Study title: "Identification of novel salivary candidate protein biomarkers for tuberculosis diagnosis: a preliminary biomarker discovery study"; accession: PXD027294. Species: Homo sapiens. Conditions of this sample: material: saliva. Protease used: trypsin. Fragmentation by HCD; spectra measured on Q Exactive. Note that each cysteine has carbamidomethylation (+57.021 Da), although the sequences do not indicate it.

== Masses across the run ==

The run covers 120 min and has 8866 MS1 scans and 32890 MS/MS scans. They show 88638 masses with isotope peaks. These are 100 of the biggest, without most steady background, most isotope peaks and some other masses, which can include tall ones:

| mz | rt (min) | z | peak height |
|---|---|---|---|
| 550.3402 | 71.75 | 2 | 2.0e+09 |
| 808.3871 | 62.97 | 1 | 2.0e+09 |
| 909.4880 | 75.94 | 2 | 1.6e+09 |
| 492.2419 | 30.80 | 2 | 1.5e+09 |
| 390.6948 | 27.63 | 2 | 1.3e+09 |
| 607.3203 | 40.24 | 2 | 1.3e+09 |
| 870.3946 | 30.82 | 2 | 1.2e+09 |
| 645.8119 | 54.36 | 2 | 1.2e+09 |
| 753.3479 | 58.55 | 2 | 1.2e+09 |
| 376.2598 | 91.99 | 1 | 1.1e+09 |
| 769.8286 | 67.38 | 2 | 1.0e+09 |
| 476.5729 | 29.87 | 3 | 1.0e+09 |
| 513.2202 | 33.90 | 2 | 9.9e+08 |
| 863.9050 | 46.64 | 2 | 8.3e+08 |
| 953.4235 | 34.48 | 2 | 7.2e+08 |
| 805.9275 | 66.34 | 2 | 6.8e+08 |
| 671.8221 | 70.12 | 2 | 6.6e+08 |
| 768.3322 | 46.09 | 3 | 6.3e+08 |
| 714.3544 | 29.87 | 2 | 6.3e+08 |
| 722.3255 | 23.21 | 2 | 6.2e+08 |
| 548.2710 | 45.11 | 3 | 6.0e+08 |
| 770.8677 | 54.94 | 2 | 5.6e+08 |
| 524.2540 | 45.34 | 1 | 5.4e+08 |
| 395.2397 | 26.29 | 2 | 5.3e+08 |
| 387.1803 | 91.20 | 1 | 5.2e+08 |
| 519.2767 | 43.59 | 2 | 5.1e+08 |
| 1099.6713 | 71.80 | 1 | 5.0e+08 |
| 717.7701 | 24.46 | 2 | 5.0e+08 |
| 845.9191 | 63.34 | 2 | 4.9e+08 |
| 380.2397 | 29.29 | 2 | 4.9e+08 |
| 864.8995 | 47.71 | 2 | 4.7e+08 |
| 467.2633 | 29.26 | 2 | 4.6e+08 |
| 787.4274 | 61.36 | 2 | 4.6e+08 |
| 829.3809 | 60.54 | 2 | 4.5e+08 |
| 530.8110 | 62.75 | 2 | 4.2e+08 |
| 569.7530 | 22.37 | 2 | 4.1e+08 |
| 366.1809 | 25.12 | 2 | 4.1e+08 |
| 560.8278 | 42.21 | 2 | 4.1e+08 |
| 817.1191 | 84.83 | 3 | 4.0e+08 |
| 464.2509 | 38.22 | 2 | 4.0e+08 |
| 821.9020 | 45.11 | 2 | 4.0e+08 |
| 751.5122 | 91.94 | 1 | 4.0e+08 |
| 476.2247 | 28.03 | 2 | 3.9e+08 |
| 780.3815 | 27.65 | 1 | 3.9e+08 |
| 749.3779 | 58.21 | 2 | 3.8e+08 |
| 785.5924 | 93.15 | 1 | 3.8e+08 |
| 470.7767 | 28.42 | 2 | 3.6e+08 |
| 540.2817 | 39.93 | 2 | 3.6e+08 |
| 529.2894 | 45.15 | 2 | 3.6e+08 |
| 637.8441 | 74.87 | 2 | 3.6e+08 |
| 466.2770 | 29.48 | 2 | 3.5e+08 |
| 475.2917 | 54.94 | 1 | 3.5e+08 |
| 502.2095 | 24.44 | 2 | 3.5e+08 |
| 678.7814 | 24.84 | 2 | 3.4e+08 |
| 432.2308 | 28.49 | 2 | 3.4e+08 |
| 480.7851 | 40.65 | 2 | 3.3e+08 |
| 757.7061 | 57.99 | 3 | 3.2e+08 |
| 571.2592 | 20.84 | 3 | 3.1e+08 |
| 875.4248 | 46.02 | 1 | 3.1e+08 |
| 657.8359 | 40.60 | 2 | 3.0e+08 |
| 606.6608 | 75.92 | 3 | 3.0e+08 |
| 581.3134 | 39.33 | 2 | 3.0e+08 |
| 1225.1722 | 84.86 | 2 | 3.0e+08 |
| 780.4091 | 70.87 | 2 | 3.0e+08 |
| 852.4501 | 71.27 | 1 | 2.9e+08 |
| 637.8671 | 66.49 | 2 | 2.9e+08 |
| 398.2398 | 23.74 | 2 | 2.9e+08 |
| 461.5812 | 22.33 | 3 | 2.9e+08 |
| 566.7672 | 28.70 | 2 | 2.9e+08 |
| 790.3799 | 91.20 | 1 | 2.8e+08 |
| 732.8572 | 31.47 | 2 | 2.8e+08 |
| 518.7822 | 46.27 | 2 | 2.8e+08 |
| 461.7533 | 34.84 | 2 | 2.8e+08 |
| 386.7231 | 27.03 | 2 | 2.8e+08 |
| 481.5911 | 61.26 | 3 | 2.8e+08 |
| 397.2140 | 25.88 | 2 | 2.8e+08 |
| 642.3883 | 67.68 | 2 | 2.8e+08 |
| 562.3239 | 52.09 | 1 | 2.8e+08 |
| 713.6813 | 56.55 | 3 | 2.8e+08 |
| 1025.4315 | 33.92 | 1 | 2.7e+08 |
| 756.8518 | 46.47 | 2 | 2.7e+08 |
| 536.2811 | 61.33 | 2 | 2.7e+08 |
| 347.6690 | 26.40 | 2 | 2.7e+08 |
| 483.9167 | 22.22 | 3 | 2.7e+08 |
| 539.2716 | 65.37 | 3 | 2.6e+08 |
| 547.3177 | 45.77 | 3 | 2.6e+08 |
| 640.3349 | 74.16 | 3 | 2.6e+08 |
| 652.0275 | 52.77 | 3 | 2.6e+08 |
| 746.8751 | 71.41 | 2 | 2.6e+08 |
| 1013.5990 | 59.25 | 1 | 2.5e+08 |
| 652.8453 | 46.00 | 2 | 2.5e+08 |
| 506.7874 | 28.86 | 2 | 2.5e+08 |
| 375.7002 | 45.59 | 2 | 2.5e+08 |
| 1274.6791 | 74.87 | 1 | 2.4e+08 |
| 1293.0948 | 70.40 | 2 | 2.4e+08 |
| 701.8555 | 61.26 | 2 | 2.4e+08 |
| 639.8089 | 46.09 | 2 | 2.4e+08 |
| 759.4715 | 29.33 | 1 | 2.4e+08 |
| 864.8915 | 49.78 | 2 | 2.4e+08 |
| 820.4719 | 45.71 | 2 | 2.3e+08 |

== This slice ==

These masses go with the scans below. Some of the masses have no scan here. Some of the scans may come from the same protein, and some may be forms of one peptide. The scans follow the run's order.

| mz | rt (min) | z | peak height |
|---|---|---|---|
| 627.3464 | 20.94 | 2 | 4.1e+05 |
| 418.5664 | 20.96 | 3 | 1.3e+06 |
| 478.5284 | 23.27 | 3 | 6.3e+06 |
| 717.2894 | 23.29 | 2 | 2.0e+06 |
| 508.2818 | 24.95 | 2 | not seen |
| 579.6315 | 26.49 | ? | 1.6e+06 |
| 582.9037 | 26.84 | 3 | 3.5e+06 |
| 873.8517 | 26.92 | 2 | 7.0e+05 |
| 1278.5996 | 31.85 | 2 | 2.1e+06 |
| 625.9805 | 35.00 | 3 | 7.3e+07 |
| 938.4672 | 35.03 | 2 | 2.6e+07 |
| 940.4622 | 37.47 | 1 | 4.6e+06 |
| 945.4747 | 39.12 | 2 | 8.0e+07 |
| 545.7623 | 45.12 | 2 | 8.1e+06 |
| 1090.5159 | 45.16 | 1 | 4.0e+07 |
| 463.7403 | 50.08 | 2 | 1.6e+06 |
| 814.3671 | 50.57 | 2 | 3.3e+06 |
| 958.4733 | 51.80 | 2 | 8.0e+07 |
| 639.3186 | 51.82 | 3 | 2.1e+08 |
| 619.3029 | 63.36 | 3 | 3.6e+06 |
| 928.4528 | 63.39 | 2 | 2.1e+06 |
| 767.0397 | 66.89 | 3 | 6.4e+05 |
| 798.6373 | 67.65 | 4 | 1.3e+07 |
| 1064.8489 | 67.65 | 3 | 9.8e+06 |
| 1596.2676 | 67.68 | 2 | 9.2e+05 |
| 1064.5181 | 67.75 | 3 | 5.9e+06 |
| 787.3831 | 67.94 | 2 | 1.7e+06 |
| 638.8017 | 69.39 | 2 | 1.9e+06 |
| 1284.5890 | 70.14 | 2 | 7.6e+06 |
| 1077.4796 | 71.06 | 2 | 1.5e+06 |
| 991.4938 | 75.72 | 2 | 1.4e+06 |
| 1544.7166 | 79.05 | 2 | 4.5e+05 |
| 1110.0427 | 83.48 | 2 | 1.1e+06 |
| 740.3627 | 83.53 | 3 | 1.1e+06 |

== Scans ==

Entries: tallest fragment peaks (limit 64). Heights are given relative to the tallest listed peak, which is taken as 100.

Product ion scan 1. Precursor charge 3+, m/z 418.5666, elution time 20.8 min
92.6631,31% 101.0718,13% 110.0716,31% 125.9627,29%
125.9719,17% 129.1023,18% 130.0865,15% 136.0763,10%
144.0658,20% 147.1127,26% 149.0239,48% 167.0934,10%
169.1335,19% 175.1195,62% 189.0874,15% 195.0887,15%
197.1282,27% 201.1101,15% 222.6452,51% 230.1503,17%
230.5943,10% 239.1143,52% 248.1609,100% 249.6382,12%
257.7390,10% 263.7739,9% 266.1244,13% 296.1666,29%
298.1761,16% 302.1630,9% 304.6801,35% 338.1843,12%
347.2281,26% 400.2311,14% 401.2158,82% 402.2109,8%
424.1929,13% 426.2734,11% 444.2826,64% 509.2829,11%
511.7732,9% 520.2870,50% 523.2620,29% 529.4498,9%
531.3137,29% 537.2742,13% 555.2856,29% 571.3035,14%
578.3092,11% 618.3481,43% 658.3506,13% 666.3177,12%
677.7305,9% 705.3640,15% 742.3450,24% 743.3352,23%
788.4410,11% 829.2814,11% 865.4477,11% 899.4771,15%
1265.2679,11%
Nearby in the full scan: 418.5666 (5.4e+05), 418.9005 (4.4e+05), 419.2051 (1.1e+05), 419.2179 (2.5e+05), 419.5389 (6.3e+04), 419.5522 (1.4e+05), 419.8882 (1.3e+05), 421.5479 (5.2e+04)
Assignments:
m/z 101.0718: imm(Q)
m/z 110.0716: imm(H)
m/z 129.1023: y(1)-H2O
m/z 130.0865: y(1)-NH3
m/z 147.1127: y(1)
m/z 222.6452: y(4)^2
m/z 230.1503: y(2)-H2O
m/z 248.1609: y(2)
m/z 298.1761: int(PVT)
m/z 338.1843: b(3)
m/z 347.2281: y(3)
m/z 424.1929: int(THQG)
m/z 426.2734: y(4)-H2O
m/z 444.2826: y(4)
m/z 523.2620: b(5)
m/z 531.3137: y(5)
m/z 618.3481: y(6)
m/z 705.3640: b(7)-H2O
m/z 788.4410: y(8)
m/z 899.4771: y(9)-NH3
Shortlist:
  VTHQGLSSPVTK, probability 99%

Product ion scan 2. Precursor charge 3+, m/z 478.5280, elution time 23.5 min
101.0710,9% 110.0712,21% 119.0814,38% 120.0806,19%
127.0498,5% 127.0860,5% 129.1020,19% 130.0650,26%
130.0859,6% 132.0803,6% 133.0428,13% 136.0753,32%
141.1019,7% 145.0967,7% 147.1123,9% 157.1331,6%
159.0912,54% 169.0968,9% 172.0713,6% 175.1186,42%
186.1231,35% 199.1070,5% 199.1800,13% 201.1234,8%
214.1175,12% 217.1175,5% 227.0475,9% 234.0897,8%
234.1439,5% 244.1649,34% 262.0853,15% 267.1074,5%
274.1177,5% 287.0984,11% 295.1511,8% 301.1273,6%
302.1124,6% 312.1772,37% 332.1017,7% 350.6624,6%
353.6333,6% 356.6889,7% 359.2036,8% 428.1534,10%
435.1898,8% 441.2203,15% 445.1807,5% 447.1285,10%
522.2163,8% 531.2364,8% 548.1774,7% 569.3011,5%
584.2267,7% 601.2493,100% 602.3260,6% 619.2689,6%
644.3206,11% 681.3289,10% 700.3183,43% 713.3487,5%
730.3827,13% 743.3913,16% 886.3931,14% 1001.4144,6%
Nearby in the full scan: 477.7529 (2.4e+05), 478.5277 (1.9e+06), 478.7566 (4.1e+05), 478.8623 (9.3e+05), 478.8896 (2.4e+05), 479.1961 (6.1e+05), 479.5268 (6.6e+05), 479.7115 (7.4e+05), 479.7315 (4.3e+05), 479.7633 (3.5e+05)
Assignments:
m/z 110.0712: imm(H)
m/z 133.0428: imm(C(cam))
m/z 159.0912: imm(W)
m/z 172.0713: int(GN)
m/z 175.1186: y(1)
m/z 234.0897: a(2)
m/z 262.0853: b(2)
m/z 267.1074: int(EH)
m/z 274.1177: int(DW-CO)
m/z 287.0984: int(GND)
m/z 295.1511: y(2)-NH3
m/z 301.1273: y(4)^2
m/z 302.1124: int(DW)
m/z 312.1772: y(2)
m/z 332.1017: int(CGN)
m/z 350.6624: y(5)^2
m/z 435.1898: y(6)-NH3^2
m/z 441.2203: y(3)
m/z 447.1285: int(CGND)
m/z 548.1774: b(5)
m/z 584.2267: y(4)-NH3
m/z 601.2493: y(4)
m/z 700.3183: y(5)
m/z 886.3931: y(6)
m/z 1001.4144: y(7)
Shortlist:
  TCGNDWVCEHR, probability 99%

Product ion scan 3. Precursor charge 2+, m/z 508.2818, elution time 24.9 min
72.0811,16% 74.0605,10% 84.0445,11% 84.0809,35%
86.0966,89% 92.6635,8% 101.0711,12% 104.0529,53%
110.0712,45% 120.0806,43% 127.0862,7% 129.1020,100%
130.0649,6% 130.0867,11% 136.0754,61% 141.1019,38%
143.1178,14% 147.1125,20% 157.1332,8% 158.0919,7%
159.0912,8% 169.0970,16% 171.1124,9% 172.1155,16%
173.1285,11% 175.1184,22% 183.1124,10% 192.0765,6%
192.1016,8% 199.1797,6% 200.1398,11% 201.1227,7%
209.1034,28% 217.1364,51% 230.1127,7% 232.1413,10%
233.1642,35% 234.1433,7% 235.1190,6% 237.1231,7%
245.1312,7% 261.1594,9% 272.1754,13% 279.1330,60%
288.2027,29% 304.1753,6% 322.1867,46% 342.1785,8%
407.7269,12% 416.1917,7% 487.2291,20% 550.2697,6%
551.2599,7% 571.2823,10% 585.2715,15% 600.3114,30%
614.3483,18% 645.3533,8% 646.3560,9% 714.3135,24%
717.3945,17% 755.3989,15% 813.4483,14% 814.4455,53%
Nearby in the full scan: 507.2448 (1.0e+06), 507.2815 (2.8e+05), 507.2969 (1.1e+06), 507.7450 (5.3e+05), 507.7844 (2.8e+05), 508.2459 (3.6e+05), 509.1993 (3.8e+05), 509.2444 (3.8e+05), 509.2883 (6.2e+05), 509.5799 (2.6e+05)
Assignments:
m/z 84.0445: imm(E-H2O)
m/z 84.0809: imm(K-NH3)
m/z 86.0966: imm(L/I)
m/z 110.0712: imm(H)
m/z 120.0806: imm(F)
m/z 129.1020: y(1)-H2O
m/z 130.0867: y(1)-NH3
m/z 147.1125: y(1)
m/z 209.1034: y(4)-NH3^2
m/z 233.1642: a(2)
m/z 234.1433: y(2)
m/z 261.1594: b(2)
m/z 322.1867: int(AIH)
m/z 571.2823: y(5)
m/z 755.3989: y(7)
Shortlist:
  FIAIHAESK, probability 40%

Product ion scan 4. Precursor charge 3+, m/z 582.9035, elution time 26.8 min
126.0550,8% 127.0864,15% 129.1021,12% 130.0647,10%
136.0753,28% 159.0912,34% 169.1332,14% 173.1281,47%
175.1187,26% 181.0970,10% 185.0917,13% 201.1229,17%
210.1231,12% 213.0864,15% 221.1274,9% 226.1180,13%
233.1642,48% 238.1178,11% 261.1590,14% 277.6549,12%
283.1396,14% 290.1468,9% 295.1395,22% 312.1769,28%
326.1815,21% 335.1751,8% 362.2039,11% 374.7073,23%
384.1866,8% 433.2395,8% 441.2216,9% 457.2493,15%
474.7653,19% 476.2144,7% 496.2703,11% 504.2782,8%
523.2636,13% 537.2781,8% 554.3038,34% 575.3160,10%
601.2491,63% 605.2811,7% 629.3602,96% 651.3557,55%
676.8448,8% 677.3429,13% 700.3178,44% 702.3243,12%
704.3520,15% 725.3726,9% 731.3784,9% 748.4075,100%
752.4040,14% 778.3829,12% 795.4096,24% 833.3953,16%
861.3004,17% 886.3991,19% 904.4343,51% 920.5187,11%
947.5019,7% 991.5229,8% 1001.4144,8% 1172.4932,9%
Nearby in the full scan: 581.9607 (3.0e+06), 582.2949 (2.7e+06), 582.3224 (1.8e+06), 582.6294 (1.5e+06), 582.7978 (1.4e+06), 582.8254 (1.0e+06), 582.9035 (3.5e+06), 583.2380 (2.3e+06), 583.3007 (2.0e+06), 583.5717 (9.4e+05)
Relative to scan 2, the neutral mass is about 313.13 Da heavier. The peaks in common include that scan's y(1), y(2), y(3), y(4), y(5), y(6) and y(7). Shifted by that mass: that scan's b(5) to 861.3004 (b(8) here).
Assignments:
m/z 159.0912: imm(W)
m/z 175.1187: y(1)
m/z 185.0917: a(2)
m/z 213.0864: b(2)
m/z 312.1769: y(2)
m/z 441.2216: y(3)
m/z 601.2491: y(4)
m/z 700.3178: y(5)
m/z 861.3004: b(8)
m/z 886.3991: y(6)
m/z 1001.4144: y(7)
m/z 1172.4932: y(9)
Shortlist:
  PDTTCGNDWVCEHR, probability 99%

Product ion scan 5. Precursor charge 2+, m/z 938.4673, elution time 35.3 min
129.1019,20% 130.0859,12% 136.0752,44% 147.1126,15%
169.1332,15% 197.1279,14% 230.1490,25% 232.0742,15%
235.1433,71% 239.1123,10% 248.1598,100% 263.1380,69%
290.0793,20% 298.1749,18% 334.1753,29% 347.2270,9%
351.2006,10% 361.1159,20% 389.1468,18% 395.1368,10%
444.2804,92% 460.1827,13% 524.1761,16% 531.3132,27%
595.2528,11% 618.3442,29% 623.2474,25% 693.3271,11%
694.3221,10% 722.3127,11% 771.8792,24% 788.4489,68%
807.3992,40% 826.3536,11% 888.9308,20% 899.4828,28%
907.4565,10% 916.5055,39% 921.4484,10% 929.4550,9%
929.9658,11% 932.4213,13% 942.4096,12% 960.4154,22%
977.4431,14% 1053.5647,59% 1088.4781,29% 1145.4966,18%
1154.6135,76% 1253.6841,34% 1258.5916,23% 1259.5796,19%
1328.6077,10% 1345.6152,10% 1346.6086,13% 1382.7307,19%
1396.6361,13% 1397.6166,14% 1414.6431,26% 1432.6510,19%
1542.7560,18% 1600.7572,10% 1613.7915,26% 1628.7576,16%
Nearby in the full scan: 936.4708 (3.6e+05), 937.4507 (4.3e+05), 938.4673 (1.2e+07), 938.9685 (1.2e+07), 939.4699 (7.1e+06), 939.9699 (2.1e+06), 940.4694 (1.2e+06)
Relative to scan 1, this peptide measures about 622.24 Da heavier. The peaks in common include scan 1's y(1), y(2), y(3), y(4), y(5), y(6) and y(8). Shifted by that mass: that scan's b(3) to 960.4154 (b(8) here), b(5) to 1145.4966 (b(10) here).
Assignments:
m/z 129.1019: y(1)-H2O
m/z 130.0859: y(1)-NH3
m/z 136.0752: imm(Y)
m/z 147.1126: y(1)
m/z 169.1332: int(PV-CO)
m/z 197.1279: int(PV)
m/z 230.1490: y(2)-H2O
m/z 232.0742: int(AC)
m/z 235.1433: a(2)
m/z 239.1123: int(TH)
m/z 248.1598: y(2)
m/z 263.1380: b(2)
m/z 290.0793: int(CE)
m/z 298.1749: int(PVT)
m/z 334.1753: b(3)
m/z 347.2270: y(3)
m/z 361.1159: int(ACE)
m/z 389.1468: int(CEV)
m/z 395.1368: int(YAC)
m/z 444.2804: y(4)
m/z 460.1827: int(ACEV)
m/z 524.1761: int(YACE)
m/z 531.3132: y(5)
m/z 595.2528: a(5)
m/z 618.3442: y(6)
m/z 623.2474: b(5)
m/z 694.3221: a(6)
m/z 722.3127: b(6)
m/z 771.8792: y(14)^2
m/z 788.4489: y(8)
m/z 807.3992: y(15)^2
m/z 888.9308: y(16)^2
m/z 899.4828: y(9)-NH3
m/z 916.5055: y(9)
m/z 929.4550: precursor-H2O^2
m/z 932.4213: a(8)
m/z 942.4096: b(8)-H2O
m/z 960.4154: b(8)
m/z 1053.5647: y(10)
m/z 1088.4781: b(9)
m/z 1145.4966: b(10)
m/z 1154.6135: y(11)
m/z 1253.6841: y(12)
m/z 1258.5916: b(11)
m/z 1345.6152: b(12)
m/z 1346.6086: b(12)+i
m/z 1382.7307: y(13)
m/z 1414.6431: b(13)-H2O
m/z 1432.6510: b(13)
m/z 1542.7560: y(14)
m/z 1613.7915: y(15)
m/z 1628.7576: b(15)
Shortlist:
  VYACEVTHQGLSSPVTK, probability 99%

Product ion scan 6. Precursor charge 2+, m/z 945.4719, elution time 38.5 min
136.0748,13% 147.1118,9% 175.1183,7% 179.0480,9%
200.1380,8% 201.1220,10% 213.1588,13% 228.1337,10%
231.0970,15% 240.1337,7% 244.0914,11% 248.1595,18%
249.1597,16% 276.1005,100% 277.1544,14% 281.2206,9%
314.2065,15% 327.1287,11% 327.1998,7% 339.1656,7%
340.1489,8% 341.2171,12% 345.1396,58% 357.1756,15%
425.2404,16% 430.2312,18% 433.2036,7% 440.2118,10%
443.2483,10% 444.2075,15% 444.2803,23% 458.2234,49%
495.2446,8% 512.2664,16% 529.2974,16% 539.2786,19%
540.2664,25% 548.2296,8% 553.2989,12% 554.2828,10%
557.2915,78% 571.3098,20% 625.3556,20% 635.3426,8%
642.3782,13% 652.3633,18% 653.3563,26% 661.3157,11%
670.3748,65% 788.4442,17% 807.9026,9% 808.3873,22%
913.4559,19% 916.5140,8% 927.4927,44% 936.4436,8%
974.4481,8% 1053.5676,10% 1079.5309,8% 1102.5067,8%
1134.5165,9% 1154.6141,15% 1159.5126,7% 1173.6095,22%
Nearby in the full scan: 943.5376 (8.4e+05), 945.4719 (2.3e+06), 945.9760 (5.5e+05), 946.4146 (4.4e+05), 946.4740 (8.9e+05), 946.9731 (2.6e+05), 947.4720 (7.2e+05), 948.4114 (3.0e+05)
Assignments: nothing assigned
Shortlist: unidentified

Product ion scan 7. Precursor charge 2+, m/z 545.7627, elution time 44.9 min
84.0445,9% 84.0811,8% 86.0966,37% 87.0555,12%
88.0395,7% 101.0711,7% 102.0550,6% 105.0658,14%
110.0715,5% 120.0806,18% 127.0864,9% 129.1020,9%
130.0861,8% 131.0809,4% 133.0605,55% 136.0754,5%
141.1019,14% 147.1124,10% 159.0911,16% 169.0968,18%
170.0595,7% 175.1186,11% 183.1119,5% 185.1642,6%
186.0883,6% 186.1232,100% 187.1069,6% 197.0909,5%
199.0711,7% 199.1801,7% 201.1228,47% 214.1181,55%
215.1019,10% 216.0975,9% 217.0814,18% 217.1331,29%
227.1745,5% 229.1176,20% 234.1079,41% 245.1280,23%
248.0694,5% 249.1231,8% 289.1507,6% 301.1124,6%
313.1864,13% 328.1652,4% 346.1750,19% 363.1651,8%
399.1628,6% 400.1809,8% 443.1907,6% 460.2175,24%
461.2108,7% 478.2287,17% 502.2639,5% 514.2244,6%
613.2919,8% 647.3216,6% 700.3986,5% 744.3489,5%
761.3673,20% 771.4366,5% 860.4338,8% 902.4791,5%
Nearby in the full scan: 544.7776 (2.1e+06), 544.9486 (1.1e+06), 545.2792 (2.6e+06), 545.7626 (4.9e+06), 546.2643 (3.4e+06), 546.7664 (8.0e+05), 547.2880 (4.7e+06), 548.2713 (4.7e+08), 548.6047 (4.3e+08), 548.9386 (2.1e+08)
Assignments:
m/z 84.0445: imm(Q-NH3)
m/z 87.0555: a(1)
m/z 88.0395: imm(D)
m/z 101.0711: imm(Q)
m/z 120.0806: imm(F)
m/z 133.0605: y(1)
m/z 186.0883: int(GQ)
m/z 186.1232: a(2)
m/z 187.1069: int(VD-CO)
m/z 197.0909: b(2)-NH3
m/z 214.1181: b(2)
m/z 215.1019: int(VD)
m/z 216.0975: y(2)-H2O
m/z 217.0814: y(2)-NH3
m/z 217.1331: int(PF-CO)
m/z 234.1079: y(2)
m/z 245.1280: int(PF)
m/z 249.1231: int(FT)
m/z 301.1124: int(DGQ)
m/z 313.1864: b(3)
m/z 328.1652: int(PFT-H2O)
m/z 346.1750: int(PFT)
m/z 363.1651: y(3)-H2O
m/z 400.1809: int(VDGQ)
m/z 460.2175: y(4)-H2O
m/z 478.2287: y(4)
m/z 613.2919: b(6)
Shortlist:
  NVVDGQPFTN, probability 99%

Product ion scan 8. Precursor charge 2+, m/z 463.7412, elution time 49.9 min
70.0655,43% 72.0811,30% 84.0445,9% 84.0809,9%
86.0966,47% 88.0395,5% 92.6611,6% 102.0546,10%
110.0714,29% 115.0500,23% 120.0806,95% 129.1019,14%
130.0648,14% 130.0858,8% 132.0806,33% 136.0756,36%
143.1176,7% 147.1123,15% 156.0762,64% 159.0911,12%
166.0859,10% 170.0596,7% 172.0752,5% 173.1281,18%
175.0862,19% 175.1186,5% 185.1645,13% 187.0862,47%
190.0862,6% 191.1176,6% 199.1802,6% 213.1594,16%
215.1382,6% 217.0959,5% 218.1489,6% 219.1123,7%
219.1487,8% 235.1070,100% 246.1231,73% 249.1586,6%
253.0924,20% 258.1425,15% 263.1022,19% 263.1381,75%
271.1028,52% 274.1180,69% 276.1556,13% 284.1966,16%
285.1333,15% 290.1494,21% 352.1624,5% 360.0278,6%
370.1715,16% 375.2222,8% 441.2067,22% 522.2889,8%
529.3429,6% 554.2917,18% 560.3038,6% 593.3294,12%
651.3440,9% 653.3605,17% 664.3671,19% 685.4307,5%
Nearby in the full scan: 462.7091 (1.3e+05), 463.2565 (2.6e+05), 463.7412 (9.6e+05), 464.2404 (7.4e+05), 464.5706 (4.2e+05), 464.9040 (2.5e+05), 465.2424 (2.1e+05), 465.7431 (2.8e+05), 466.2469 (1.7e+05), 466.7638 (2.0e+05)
Assignments:
m/z 72.0811: imm(V)
m/z 86.0966: imm(L/I)
m/z 88.0395: imm(D)
m/z 110.0714: imm(H)
m/z 156.0762: y(1)
m/z 159.0911: imm(W)
m/z 246.1231: a(2)
m/z 253.0924: y(2)-H2O
m/z 271.1028: y(2)
m/z 274.1180: b(2)
m/z 284.1966: int(VLA)
m/z 352.1624: y(3)-H2O
m/z 370.1715: y(3)
m/z 441.2067: y(4)
m/z 554.2917: y(5)
m/z 653.3605: y(6)
Shortlist:
  SWVLAVDH, probability 99%

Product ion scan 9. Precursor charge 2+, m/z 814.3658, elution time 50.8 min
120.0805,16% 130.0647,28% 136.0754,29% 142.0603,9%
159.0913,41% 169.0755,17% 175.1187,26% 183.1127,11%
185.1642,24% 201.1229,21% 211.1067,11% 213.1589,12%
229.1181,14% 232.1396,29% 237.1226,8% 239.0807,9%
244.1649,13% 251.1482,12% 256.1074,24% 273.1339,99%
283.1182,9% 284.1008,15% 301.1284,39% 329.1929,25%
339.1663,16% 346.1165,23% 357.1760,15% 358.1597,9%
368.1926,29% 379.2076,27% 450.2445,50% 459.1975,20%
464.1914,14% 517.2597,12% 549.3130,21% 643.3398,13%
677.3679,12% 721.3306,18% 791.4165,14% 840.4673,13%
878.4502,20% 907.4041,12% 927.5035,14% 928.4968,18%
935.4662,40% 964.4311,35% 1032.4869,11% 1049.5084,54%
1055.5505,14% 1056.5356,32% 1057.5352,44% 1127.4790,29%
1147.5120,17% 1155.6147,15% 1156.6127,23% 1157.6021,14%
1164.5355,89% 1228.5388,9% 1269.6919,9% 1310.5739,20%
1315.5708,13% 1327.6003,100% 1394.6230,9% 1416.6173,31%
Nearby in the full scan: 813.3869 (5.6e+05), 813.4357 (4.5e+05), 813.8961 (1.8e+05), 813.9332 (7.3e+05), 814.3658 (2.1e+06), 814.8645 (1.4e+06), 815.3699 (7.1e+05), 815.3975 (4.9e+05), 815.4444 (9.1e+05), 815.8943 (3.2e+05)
Assignments:
m/z 120.0805: imm(F)
m/z 136.0754: imm(Y)
m/z 159.0913: imm(W)
m/z 175.1187: y(1)
m/z 232.1396: y(2)
m/z 273.1339: a(2)
m/z 283.1182: b(2)-H2O
m/z 284.1008: b(2)-NH3
m/z 301.1284: b(2)
m/z 379.2076: y(3)
m/z 450.2445: y(4)
m/z 464.1914: b(3)
m/z 549.3130: y(5)
m/z 677.3679: y(6)
m/z 791.4165: y(7)
m/z 878.4502: y(8)
m/z 935.4662: y(9)
m/z 1032.4869: y(10)-NH3
m/z 1049.5084: y(10)
m/z 1147.5120: y(11)-NH3
m/z 1164.5355: y(11)
m/z 1310.5739: y(12)-NH3
m/z 1327.6003: y(12)
Shortlist:
  NWYDNGSNQVAFGR, probability 99%

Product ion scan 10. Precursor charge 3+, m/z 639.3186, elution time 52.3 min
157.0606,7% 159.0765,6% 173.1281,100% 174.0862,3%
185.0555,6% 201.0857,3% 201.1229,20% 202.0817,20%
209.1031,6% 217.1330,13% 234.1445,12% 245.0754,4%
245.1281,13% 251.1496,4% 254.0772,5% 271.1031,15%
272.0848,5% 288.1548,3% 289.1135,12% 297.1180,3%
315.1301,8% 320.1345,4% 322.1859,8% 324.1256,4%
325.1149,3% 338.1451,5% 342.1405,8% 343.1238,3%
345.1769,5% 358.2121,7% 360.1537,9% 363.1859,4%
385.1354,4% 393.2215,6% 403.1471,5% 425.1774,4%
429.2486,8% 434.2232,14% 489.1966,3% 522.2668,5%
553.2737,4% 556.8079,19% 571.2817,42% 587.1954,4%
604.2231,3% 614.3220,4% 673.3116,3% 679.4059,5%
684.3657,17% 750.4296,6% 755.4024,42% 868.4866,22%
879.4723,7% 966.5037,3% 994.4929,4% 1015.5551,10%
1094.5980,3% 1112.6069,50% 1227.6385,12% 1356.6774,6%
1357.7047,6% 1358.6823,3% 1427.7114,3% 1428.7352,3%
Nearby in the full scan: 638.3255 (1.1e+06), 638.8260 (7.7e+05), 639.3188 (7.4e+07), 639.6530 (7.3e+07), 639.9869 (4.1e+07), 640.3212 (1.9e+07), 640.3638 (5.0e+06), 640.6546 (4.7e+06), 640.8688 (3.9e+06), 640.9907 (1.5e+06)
Assignments:
m/z 159.0765: int(SA)
m/z 173.1281: a(2)
m/z 174.0862: int(SN-CO)
m/z 201.0857: int(AE)
m/z 201.1229: b(2)
m/z 202.0817: int(SN)
m/z 209.1031: y(4)-NH3^2
m/z 217.1330: int(PF-CO)
m/z 234.1445: y(2)
m/z 245.0754: int(ED)
m/z 245.1281: int(PF)
m/z 251.1496: int(IH)
m/z 271.1031: int(SNS-H2O)
m/z 288.1548: b(3)
m/z 289.1135: int(SNS)
m/z 320.1345: int(HAE-H2O)
m/z 322.1859: int(AIH)
m/z 338.1451: int(HAE)
m/z 345.1769: y(3)-H2O
m/z 358.2121: int(PFI)
m/z 360.1537: int(DPF)
m/z 363.1859: y(3)
m/z 393.2215: int(AIHA)
m/z 403.1471: int(SAED)
m/z 425.1774: int(HAES)
m/z 429.2486: int(PFIA)
m/z 434.2232: y(4)
m/z 489.1966: int(EDPF)
m/z 553.2737: y(5)-H2O
m/z 556.8079: y(10)^2
m/z 571.2817: y(5)
m/z 614.3220: y(11)^2
m/z 684.3657: y(6)
m/z 755.4024: y(7)
m/z 868.4866: y(8)
m/z 1015.5551: y(9)
m/z 1094.5980: y(10)-H2O
m/z 1112.6069: y(10)
m/z 1227.6385: y(11)
m/z 1356.6774: y(12)
m/z 1427.7114: y(13)
Shortlist:
  SISNSAEDPFIAIHAESK, probability 99%

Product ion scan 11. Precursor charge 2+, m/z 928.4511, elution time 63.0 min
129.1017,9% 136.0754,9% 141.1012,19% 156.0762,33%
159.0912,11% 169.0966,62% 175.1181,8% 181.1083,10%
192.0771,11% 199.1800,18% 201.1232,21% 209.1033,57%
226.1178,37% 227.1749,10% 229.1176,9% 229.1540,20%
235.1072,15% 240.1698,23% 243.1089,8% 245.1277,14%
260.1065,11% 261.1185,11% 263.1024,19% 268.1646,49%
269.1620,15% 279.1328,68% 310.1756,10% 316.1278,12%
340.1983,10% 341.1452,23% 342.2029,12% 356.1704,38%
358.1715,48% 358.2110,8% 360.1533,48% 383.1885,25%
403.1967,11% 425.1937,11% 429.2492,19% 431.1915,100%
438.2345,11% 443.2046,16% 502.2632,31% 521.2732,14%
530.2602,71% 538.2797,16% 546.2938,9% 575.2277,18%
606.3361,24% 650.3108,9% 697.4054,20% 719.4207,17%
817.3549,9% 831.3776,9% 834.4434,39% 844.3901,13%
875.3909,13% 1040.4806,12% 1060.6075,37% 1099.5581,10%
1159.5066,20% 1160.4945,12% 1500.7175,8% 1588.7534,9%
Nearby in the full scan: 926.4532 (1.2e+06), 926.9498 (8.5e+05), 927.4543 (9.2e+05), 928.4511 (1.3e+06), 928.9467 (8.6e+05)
Assignments:
m/z 156.0762: y(1)
m/z 181.1083: a(2)
m/z 209.1033: b(2)
m/z 269.1620: y(2)
m/z 340.1983: y(3)
m/z 356.1704: b(3)
m/z 425.1937: b(4)-H2O
m/z 443.2046: b(4)
m/z 538.2797: b(5)-H2O
m/z 697.4054: y(6)
m/z 844.3901: b(8)
m/z 1099.5581: y(10)
m/z 1159.5066: b(11)
m/z 1500.7175: y(14)
Shortlist:
  AHFSISNSAEDPFIAIH, probability 99%

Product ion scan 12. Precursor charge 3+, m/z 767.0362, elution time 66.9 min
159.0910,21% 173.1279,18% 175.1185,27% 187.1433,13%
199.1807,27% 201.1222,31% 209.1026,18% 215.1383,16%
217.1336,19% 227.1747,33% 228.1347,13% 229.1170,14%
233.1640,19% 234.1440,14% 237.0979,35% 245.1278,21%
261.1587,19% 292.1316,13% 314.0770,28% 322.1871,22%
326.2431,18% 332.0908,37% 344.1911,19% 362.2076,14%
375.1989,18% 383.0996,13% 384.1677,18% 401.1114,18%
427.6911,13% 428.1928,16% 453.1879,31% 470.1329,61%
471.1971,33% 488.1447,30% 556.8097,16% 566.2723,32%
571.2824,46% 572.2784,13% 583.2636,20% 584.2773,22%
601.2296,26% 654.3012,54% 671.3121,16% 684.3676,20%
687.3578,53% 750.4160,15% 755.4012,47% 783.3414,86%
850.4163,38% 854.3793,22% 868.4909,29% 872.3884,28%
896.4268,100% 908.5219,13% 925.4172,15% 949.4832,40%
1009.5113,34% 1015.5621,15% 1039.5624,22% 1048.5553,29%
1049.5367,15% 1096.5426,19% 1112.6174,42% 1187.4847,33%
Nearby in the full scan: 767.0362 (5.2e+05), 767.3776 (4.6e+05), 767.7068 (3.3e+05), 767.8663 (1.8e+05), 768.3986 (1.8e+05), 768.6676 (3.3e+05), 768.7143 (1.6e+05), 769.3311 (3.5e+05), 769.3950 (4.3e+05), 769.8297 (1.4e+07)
Relative to scan 10, the neutral mass is about 383.15 Da heavier. Shared peaks include that scan's y(2), y(5), y(6), y(7), y(8), y(9), y(10) and y(10)^2. Moved by the same mass: that scan's b(2) to 584.2773 (b(5) here), b(3) to 671.3121 (b(6) here).
Assignments:
m/z 209.1026: a(2)
m/z 234.1440: y(2)
m/z 237.0979: b(2)
m/z 322.1871: int(AIH)
m/z 384.1677: b(3)
m/z 427.6911: b(8)-H2O^2
m/z 428.1928: b(8)-NH3^2
m/z 453.1879: b(4)-H2O
m/z 471.1971: b(4)
m/z 556.8097: y(10)^2
m/z 566.2723: b(5)-H2O
m/z 571.2824: y(5)
m/z 584.2773: b(5)
m/z 671.3121: b(6)
m/z 684.3676: y(6)
m/z 755.4012: y(7)
m/z 854.3793: b(8)-H2O
m/z 868.4909: y(8)
m/z 872.3884: b(8)
m/z 925.4172: b(9)-H2O
m/z 949.4832: y(18)-H2O^2
m/z 1015.5621: y(9)
m/z 1112.6174: y(10)
m/z 1187.4847: b(11)
Shortlist:
  (fo)-AHFSISNSAEDPFIAIHAESK, probability 85%

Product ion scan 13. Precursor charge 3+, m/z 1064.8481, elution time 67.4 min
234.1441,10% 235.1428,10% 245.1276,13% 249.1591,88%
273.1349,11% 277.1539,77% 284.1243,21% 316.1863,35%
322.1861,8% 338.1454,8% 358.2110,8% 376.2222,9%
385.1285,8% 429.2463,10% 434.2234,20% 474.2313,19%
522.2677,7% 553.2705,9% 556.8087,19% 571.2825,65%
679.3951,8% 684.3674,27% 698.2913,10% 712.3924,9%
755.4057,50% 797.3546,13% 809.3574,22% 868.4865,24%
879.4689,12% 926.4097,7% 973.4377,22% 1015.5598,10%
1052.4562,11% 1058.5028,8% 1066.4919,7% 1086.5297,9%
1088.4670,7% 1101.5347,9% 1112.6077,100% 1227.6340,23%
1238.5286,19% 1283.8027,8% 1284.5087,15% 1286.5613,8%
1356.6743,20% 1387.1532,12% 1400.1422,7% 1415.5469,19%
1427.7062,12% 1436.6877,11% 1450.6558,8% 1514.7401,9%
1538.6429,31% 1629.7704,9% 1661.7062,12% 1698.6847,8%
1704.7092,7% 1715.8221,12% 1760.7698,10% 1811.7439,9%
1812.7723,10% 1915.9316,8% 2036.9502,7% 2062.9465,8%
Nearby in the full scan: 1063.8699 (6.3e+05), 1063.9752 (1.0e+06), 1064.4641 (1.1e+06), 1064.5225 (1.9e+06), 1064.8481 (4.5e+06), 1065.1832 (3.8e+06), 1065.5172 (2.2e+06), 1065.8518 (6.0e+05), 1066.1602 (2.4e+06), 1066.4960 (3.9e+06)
Assignments: nothing assigned
Shortlist: unidentified

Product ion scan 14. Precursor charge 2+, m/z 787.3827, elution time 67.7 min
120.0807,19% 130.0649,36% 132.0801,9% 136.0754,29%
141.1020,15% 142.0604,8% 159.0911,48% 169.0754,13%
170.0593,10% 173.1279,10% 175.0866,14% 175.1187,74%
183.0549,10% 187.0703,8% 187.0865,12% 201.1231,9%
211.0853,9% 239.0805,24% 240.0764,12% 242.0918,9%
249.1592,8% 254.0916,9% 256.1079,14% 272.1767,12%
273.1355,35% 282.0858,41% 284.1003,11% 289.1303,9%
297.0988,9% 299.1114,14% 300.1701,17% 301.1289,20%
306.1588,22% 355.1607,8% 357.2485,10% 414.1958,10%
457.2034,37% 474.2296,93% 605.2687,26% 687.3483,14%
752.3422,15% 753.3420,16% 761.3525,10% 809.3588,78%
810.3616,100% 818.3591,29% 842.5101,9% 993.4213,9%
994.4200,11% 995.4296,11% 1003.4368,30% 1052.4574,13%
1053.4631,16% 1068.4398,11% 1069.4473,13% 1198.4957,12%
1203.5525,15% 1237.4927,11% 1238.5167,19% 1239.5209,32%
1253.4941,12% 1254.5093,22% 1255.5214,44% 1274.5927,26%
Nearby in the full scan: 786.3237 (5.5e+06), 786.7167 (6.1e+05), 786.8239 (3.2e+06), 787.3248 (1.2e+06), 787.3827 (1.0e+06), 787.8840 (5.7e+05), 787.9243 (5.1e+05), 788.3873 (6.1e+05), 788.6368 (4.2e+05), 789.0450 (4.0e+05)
Assignments:
m/z 159.0911: imm(W)
m/z 175.1187: y(1)
m/z 272.1767: a(2)
m/z 289.1303: y(2)-NH3
m/z 300.1701: b(2)
m/z 306.1588: y(2)
m/z 818.3591: y(6)
m/z 1003.4368: y(8)
m/z 1203.5525: y(10)
m/z 1274.5927: y(11)
Shortlist:
  LWASLGQPNWDMR, probability 99%

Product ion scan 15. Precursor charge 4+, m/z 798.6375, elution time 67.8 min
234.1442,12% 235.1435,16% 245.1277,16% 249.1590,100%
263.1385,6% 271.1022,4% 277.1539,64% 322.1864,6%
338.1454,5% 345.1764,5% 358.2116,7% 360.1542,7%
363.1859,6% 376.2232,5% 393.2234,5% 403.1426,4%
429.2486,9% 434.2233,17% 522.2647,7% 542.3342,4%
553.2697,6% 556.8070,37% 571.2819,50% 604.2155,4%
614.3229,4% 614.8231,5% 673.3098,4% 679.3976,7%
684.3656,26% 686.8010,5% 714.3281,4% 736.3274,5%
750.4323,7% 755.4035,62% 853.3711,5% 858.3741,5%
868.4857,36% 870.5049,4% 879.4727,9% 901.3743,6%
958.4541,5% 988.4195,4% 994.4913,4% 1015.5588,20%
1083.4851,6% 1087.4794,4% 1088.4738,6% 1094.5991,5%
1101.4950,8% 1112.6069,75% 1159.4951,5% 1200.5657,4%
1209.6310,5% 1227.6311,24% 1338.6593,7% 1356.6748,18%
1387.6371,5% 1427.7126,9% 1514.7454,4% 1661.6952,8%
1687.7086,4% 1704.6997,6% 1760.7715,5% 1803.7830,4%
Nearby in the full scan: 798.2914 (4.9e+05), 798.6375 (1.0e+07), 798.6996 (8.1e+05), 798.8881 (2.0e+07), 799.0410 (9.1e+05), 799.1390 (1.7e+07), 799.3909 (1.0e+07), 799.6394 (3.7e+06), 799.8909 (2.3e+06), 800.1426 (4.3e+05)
Compared with scan 10, the neutral mass is about 1275.59 Da heavier. The peaks in common include that scan's y(8), y(9), y(10), y(10)^2, y(11), y(11)^2, y(12) and y(13).
Assignments:
m/z 234.1442: y(2)
m/z 235.1435: int(YV-CO)
m/z 245.1277: int(PF)
m/z 249.1590: a(2)
m/z 263.1385: int(YV)
m/z 277.1539: b(2)
m/z 322.1864: int(AIH)
m/z 338.1454: int(HAE)
m/z 345.1764: y(3)-H2O
m/z 358.2116: b(3)-H2O
m/z 360.1542: int(DPF)
m/z 363.1859: y(3)
m/z 376.2232: b(3)
m/z 393.2234: int(AIHA)
m/z 403.1426: int(SAED)
m/z 429.2486: int(PFIA)
m/z 434.2233: y(4)
m/z 542.3342: int(PFIAI)
m/z 553.2697: y(5)-H2O
m/z 556.8070: y(10)^2
m/z 571.2819: y(5)
m/z 614.3229: y(11)^2
m/z 614.8231: y(11)^2+i
m/z 673.3098: b(12)-H2O^2
m/z 684.3656: y(6)
m/z 755.4035: y(7)
m/z 868.4857: y(8)
m/z 1015.5588: y(9)
m/z 1094.5991: y(10)-H2O
m/z 1112.6069: y(10)
m/z 1209.6310: y(11)-H2O
m/z 1227.6311: y(11)
m/z 1338.6593: y(12)-H2O
m/z 1356.6748: y(12)
m/z 1427.7126: y(13)
m/z 1514.7454: y(14)
Shortlist:
  IYVSDDGK(carb)AHFSISNSAEDPFIAIHAESK, probability 85%

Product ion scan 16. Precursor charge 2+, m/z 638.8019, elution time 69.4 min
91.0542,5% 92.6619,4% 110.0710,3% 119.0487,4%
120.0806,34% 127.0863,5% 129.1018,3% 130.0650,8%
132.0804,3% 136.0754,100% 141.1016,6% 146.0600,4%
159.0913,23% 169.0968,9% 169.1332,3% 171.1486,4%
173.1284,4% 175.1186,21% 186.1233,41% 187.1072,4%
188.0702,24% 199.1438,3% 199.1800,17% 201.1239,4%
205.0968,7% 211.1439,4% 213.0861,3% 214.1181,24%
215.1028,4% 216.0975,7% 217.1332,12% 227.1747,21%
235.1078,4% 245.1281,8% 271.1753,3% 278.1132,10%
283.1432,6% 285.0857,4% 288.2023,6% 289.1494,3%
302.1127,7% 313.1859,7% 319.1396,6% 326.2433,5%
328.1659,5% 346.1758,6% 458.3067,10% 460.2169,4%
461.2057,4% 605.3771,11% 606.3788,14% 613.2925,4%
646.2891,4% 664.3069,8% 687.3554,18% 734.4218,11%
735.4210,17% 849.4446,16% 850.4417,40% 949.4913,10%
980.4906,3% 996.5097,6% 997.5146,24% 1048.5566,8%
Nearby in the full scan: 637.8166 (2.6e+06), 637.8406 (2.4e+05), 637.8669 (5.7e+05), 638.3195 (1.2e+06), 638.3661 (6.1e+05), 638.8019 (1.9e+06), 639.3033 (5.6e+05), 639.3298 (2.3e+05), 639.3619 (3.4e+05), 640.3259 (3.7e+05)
Against scan 7, this peptide measures about 186.08 Da heavier. The peaks in common include that scan's b(2), b(3) and b(6). Shifted by that mass: that scan's y(1) to 319.1396 (y(2) here), y(4) to 664.3069 (y(5) here).
Assignments:
m/z 120.0806: imm(F)
m/z 159.0913: imm(W)
m/z 186.1233: a(2)
m/z 205.0968: y(1)
m/z 214.1181: b(2)
m/z 302.1127: y(2)-NH3
m/z 313.1859: b(3)
m/z 319.1396: y(2)
m/z 328.1659: int(PFT-H2O)
m/z 346.1758: int(PFT)
m/z 460.2169: int(PFTN)
m/z 613.2925: b(6)
m/z 664.3069: y(5)
Shortlist:
  NVVDGQPFTNW, probability 80%

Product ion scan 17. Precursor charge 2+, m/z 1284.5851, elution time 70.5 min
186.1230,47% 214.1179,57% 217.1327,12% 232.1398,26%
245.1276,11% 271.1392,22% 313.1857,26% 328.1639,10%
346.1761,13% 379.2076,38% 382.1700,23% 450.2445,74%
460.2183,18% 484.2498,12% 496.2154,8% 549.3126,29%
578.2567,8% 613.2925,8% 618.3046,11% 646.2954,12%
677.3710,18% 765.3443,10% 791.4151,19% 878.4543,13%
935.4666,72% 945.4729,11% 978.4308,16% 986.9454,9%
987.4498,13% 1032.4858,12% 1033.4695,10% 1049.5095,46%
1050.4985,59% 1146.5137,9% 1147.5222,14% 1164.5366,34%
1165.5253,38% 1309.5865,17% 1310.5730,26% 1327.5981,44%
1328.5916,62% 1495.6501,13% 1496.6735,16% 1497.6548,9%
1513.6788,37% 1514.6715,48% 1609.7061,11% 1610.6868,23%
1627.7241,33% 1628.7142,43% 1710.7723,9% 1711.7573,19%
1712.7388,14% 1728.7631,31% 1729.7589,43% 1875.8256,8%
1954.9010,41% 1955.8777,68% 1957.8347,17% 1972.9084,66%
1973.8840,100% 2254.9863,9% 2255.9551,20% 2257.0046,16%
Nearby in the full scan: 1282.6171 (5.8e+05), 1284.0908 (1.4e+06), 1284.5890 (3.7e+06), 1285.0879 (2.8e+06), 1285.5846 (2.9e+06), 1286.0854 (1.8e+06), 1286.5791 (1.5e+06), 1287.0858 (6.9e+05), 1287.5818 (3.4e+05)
Relative to scan 9, this peptide measures about 940.44 Da heavier. Shared peaks include that scan's y(4), y(5), y(6), y(7), y(9), y(10), y(11) and y(12).
Assignments:
m/z 186.1230: a(2)
m/z 214.1179: b(2)
m/z 217.1327: int(PF-CO)
m/z 232.1398: y(2)
m/z 245.1276: int(PF)
m/z 313.1857: b(3)
m/z 328.1639: int(PFT-H2O)
m/z 346.1761: int(PFT)
m/z 379.2076: y(3)
m/z 450.2445: y(4)
m/z 460.2183: int(PFTN)
m/z 549.3126: y(5)
m/z 578.2567: b(6)-H2O
m/z 646.2954: int(PFTNW)
m/z 677.3710: y(6)
m/z 791.4151: y(7)
m/z 935.4666: y(9)
m/z 978.4308: y(17)-NH3^2
m/z 986.9454: y(17)^2
m/z 987.4498: y(17)^2+i
m/z 1032.4858: y(10)-NH3
m/z 1049.5095: y(10)
m/z 1164.5366: y(11)
m/z 1309.5865: y(12)-H2O
m/z 1310.5730: y(12)-NH3
m/z 1327.5981: y(12)
m/z 1328.5916: y(12)+i
m/z 1513.6788: y(13)
m/z 1514.6715: y(13)+i
m/z 1609.7061: y(14)-H2O
m/z 1610.6868: y(14)-NH3
m/z 1627.7241: y(14)
m/z 1628.7142: y(14)+i
m/z 1728.7631: y(15)
m/z 1729.7589: y(15)+i
m/z 1875.8256: y(16)
m/z 1955.8777: y(17)-NH3
m/z 2255.9551: y(20)
Shortlist:
  NVVDGQ(-nh3)PFTNWYDNGSNQVAFGR, probability 50%
  NVVDGQPFTN(-nh3)WYDNGSNQVAFGR, probability 15%
The fragments leave the site open.

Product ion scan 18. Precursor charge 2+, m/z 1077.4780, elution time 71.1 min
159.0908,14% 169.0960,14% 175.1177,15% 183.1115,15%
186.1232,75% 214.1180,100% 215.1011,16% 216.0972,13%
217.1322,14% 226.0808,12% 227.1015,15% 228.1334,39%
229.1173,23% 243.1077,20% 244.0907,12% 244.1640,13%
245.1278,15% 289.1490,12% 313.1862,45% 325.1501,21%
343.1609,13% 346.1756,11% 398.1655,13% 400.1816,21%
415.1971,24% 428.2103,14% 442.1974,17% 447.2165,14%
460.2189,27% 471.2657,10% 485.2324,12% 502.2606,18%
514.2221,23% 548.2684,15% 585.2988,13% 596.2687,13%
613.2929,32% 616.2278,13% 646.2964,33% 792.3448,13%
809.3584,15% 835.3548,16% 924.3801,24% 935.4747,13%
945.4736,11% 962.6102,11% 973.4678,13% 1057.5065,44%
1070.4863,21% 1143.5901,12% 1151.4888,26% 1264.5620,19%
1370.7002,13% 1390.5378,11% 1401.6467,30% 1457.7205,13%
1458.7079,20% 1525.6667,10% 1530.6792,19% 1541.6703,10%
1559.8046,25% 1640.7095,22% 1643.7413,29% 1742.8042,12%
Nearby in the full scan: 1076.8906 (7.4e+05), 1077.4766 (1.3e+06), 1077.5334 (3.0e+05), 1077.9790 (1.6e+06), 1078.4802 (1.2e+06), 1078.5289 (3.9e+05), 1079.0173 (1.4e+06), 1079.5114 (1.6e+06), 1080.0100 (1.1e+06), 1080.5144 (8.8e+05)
Relative to scan 7, this peptide measures about 1063.43 Da heavier. The peaks in common include scan 7's b(2), b(3) and b(6). Shifted by that mass: scan 7's y(4) to 1541.6703 (y(13) here).
Assignments:
m/z 159.0908: imm(W)
m/z 186.1232: a(2)
m/z 214.1180: b(2)
m/z 228.1334: y(2)-H2O
m/z 229.1173: y(2)-NH3
m/z 313.1862: b(3)
m/z 343.1609: y(3)-NH3
m/z 346.1756: int(PFT)
m/z 398.1655: int(DGQP)
m/z 400.1816: int(VDGQ)
m/z 428.2103: b(4)
m/z 447.2165: y(4)
m/z 460.2189: int(PFTN)
m/z 485.2324: b(5)
m/z 585.2988: a(6)
m/z 596.2687: b(6)-NH3
m/z 613.2929: b(6)
m/z 646.2964: int(PFTNW)
m/z 809.3584: int(PFTNWY)
m/z 1541.6703: y(13)
Shortlist:
  NVVDGQPFTNWYDNGSNQV, probability 90%

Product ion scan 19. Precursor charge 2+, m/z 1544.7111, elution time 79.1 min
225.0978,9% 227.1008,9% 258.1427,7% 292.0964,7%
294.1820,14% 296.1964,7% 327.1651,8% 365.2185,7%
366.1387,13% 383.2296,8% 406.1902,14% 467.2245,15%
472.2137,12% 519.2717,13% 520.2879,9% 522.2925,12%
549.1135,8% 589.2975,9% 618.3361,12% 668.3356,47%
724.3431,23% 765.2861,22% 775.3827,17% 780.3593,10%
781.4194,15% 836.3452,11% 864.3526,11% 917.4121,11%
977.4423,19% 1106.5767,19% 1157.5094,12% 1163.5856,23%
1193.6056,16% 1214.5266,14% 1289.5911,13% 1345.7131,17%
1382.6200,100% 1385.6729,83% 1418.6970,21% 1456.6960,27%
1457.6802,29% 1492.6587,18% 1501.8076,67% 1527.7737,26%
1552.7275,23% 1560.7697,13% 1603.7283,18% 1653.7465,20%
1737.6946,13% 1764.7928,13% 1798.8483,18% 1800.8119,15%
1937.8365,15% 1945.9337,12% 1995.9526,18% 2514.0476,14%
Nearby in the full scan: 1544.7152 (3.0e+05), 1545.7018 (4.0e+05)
Assignments:
m/z 258.1427: int(ISG)
m/z 327.1651: int(PAGT)
m/z 406.1902: y(4)
m/z 519.2717: y(5)
m/z 618.3361: y(6)
m/z 1157.5094: y(10)
m/z 1214.5266: y(11)
m/z 1289.5911: b(11)-H2O
m/z 1382.6200: y(13)
m/z 1552.7275: y(15)
m/z 1653.7465: y(16)
m/z 1764.7928: y(17)-NH3
m/z 1995.9526: y(19)
Shortlist:
  NNDDWTFSLTLQTGLPAGTYCDVISGDK, probability 90%

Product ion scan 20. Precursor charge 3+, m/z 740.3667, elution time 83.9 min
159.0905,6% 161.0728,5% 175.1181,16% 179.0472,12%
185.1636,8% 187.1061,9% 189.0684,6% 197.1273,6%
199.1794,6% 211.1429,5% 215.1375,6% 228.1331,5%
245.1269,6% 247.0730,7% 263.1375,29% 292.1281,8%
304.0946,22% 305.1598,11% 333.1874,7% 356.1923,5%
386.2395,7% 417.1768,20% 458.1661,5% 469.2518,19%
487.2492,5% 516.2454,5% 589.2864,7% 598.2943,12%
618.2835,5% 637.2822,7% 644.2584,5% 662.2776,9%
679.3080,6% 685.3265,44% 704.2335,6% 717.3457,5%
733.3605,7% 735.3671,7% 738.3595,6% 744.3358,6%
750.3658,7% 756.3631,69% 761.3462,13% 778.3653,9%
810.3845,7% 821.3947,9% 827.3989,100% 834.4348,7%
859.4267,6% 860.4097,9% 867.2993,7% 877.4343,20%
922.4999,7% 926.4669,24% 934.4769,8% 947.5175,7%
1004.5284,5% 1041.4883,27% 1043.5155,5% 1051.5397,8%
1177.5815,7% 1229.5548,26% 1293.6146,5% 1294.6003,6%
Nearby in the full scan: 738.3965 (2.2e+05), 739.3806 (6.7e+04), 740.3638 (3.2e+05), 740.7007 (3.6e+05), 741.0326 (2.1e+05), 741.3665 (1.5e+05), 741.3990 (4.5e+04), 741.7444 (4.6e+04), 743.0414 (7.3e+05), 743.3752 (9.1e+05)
Assignments:
m/z 161.0728: int(GM-CO)
m/z 175.1181: y(1)
m/z 189.0684: int(GM)
m/z 247.0730: int(MD)
m/z 292.1281: b(3)
m/z 304.0946: int(GMD)
m/z 305.1598: y(2)-NH3
m/z 417.1768: int(IGMD)
m/z 469.2518: y(3)
m/z 487.2492: b(9)-NH3^2
m/z 598.2943: y(4)
m/z 662.2776: b(6)-NH3
m/z 685.3265: y(5)
m/z 738.3595: y(6)-H2O
m/z 756.3631: y(6)
m/z 761.3462: b(7)-NH3
m/z 778.3653: b(7)
m/z 827.3989: y(7)
m/z 859.4267: b(8)-H2O
m/z 860.4097: b(8)-NH3
m/z 877.4343: b(8)
m/z 926.4669: y(8)
m/z 1041.4883: y(9)
m/z 1229.5548: y(11)
m/z 1293.6146: b(12)
Shortlist:
  AGYTDK(carb)VVIGMDVAASEFFR, probability 90%

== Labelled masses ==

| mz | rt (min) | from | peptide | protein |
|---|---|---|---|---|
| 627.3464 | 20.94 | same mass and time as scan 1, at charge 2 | VTHQGLSSPVTK | Immunoglobulin kappa light chain (P0DOX7) (or a close relative) |
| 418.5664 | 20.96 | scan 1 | VTHQGLSSPVTK | Immunoglobulin kappa light chain (P0DOX7) (or a close relative) |
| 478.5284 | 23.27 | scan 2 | TCGNDWVCEHR | AMY1A (or a close relative) |
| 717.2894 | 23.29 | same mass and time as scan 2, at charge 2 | TCGNDWVCEHR | AMY1A (or a close relative) |
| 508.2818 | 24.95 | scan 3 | FIAIHAESK (only a guess) | AMY1A (or a close relative), if the peptide is right |
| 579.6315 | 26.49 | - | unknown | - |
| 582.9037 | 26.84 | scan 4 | PDTTCGNDWVCEHR | AMY1A (or a close relative) |
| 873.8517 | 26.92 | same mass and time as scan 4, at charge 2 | PDTTCGNDWVCEHR | AMY1A (or a close relative) |
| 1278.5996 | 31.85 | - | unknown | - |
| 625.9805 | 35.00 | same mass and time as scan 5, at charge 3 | VYACEVTHQGLSSPVTK | Immunoglobulin kappa light chain (P0DOX7) (or a close relative) |
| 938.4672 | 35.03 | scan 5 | VYACEVTHQGLSSPVTK | Immunoglobulin kappa light chain (P0DOX7) (or a close relative) |
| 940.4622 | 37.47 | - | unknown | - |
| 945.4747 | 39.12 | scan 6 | unknown | - |
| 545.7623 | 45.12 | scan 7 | NVVDGQPFTN | AMY1A (or a close relative) |
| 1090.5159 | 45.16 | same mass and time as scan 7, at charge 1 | NVVDGQPFTN | AMY1A (or a close relative) |
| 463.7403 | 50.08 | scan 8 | SWVLAVDH | LEG1 |
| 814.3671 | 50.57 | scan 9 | NWYDNGSNQVAFGR | AMY1A (or a close relative) |
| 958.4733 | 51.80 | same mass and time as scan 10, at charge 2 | SISNSAEDPFIAIHAESK | AMY1A (or a close relative) |
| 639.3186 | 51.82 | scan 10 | SISNSAEDPFIAIHAESK | AMY1A (or a close relative) |
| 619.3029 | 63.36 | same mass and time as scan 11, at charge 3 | AHFSISNSAEDPFIAIH | AMY1A (or a close relative) |
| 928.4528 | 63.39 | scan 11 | AHFSISNSAEDPFIAIH | AMY1A (or a close relative) |
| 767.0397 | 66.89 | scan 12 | (fo)-AHFSISNSAEDPFIAIHAESK | AMY1A (or a close relative) |
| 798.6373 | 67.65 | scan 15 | IYVSDDGK(carb)AHFSISNSAEDPFIAIHAESK | AMY1A (or a close relative) |
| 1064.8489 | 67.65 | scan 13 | unknown | - |
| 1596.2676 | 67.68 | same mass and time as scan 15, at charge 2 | IYVSDDGK(carb)AHFSISNSAEDPFIAIHAESK | AMY1A (or a close relative) |
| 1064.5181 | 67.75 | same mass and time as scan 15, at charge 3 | IYVSDDGK(carb)AHFSISNSAEDPFIAIHAESK | AMY1A (or a close relative) |
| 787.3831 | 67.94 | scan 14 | LWASLGQPNWDMR | LRG1 |
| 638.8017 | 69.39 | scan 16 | NVVDGQPFTNW (uncertain) | AMY1A (or a close relative), if the peptide is right |
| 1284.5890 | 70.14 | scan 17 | NVVDGQ(-nh3)PFTNWYDNGSNQVAFGR (uncertain) | AMY1A (or a close relative), if the peptide is right |
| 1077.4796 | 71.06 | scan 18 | NVVDGQPFTNWYDNGSNQV | AMY1A (or a close relative) |
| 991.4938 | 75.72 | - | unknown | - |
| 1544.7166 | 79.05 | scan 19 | NNDDWTFSLTLQTGLPAGTYCDVISGDK | AMY1A (or a close relative) |
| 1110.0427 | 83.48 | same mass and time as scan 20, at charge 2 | AGYTDK(carb)VVIGMDVAASEFFR | ENO1 |
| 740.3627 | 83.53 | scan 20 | AGYTDK(carb)VVIGMDVAASEFFR | ENO1 |

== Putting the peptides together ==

- Scans 1 and 5: 2 peptides of Immunoglobulin kappa light chain (P0DOX7). These scans cover residues 191-207 of its 214 residues. Each could also come from a close relative.
- Scans 2, 4, 7, 9, 10, 11, 12, 15, 18 and 19: 10 peptides of Alpha-amylase 1A (AMY1A, P0DUB6). These scans cover residues 389-402, 414-436, 445-472 and 482-510 of its 511 residues. Each could also come from a close relative. Scans 3, 16 and 17 may belong here too.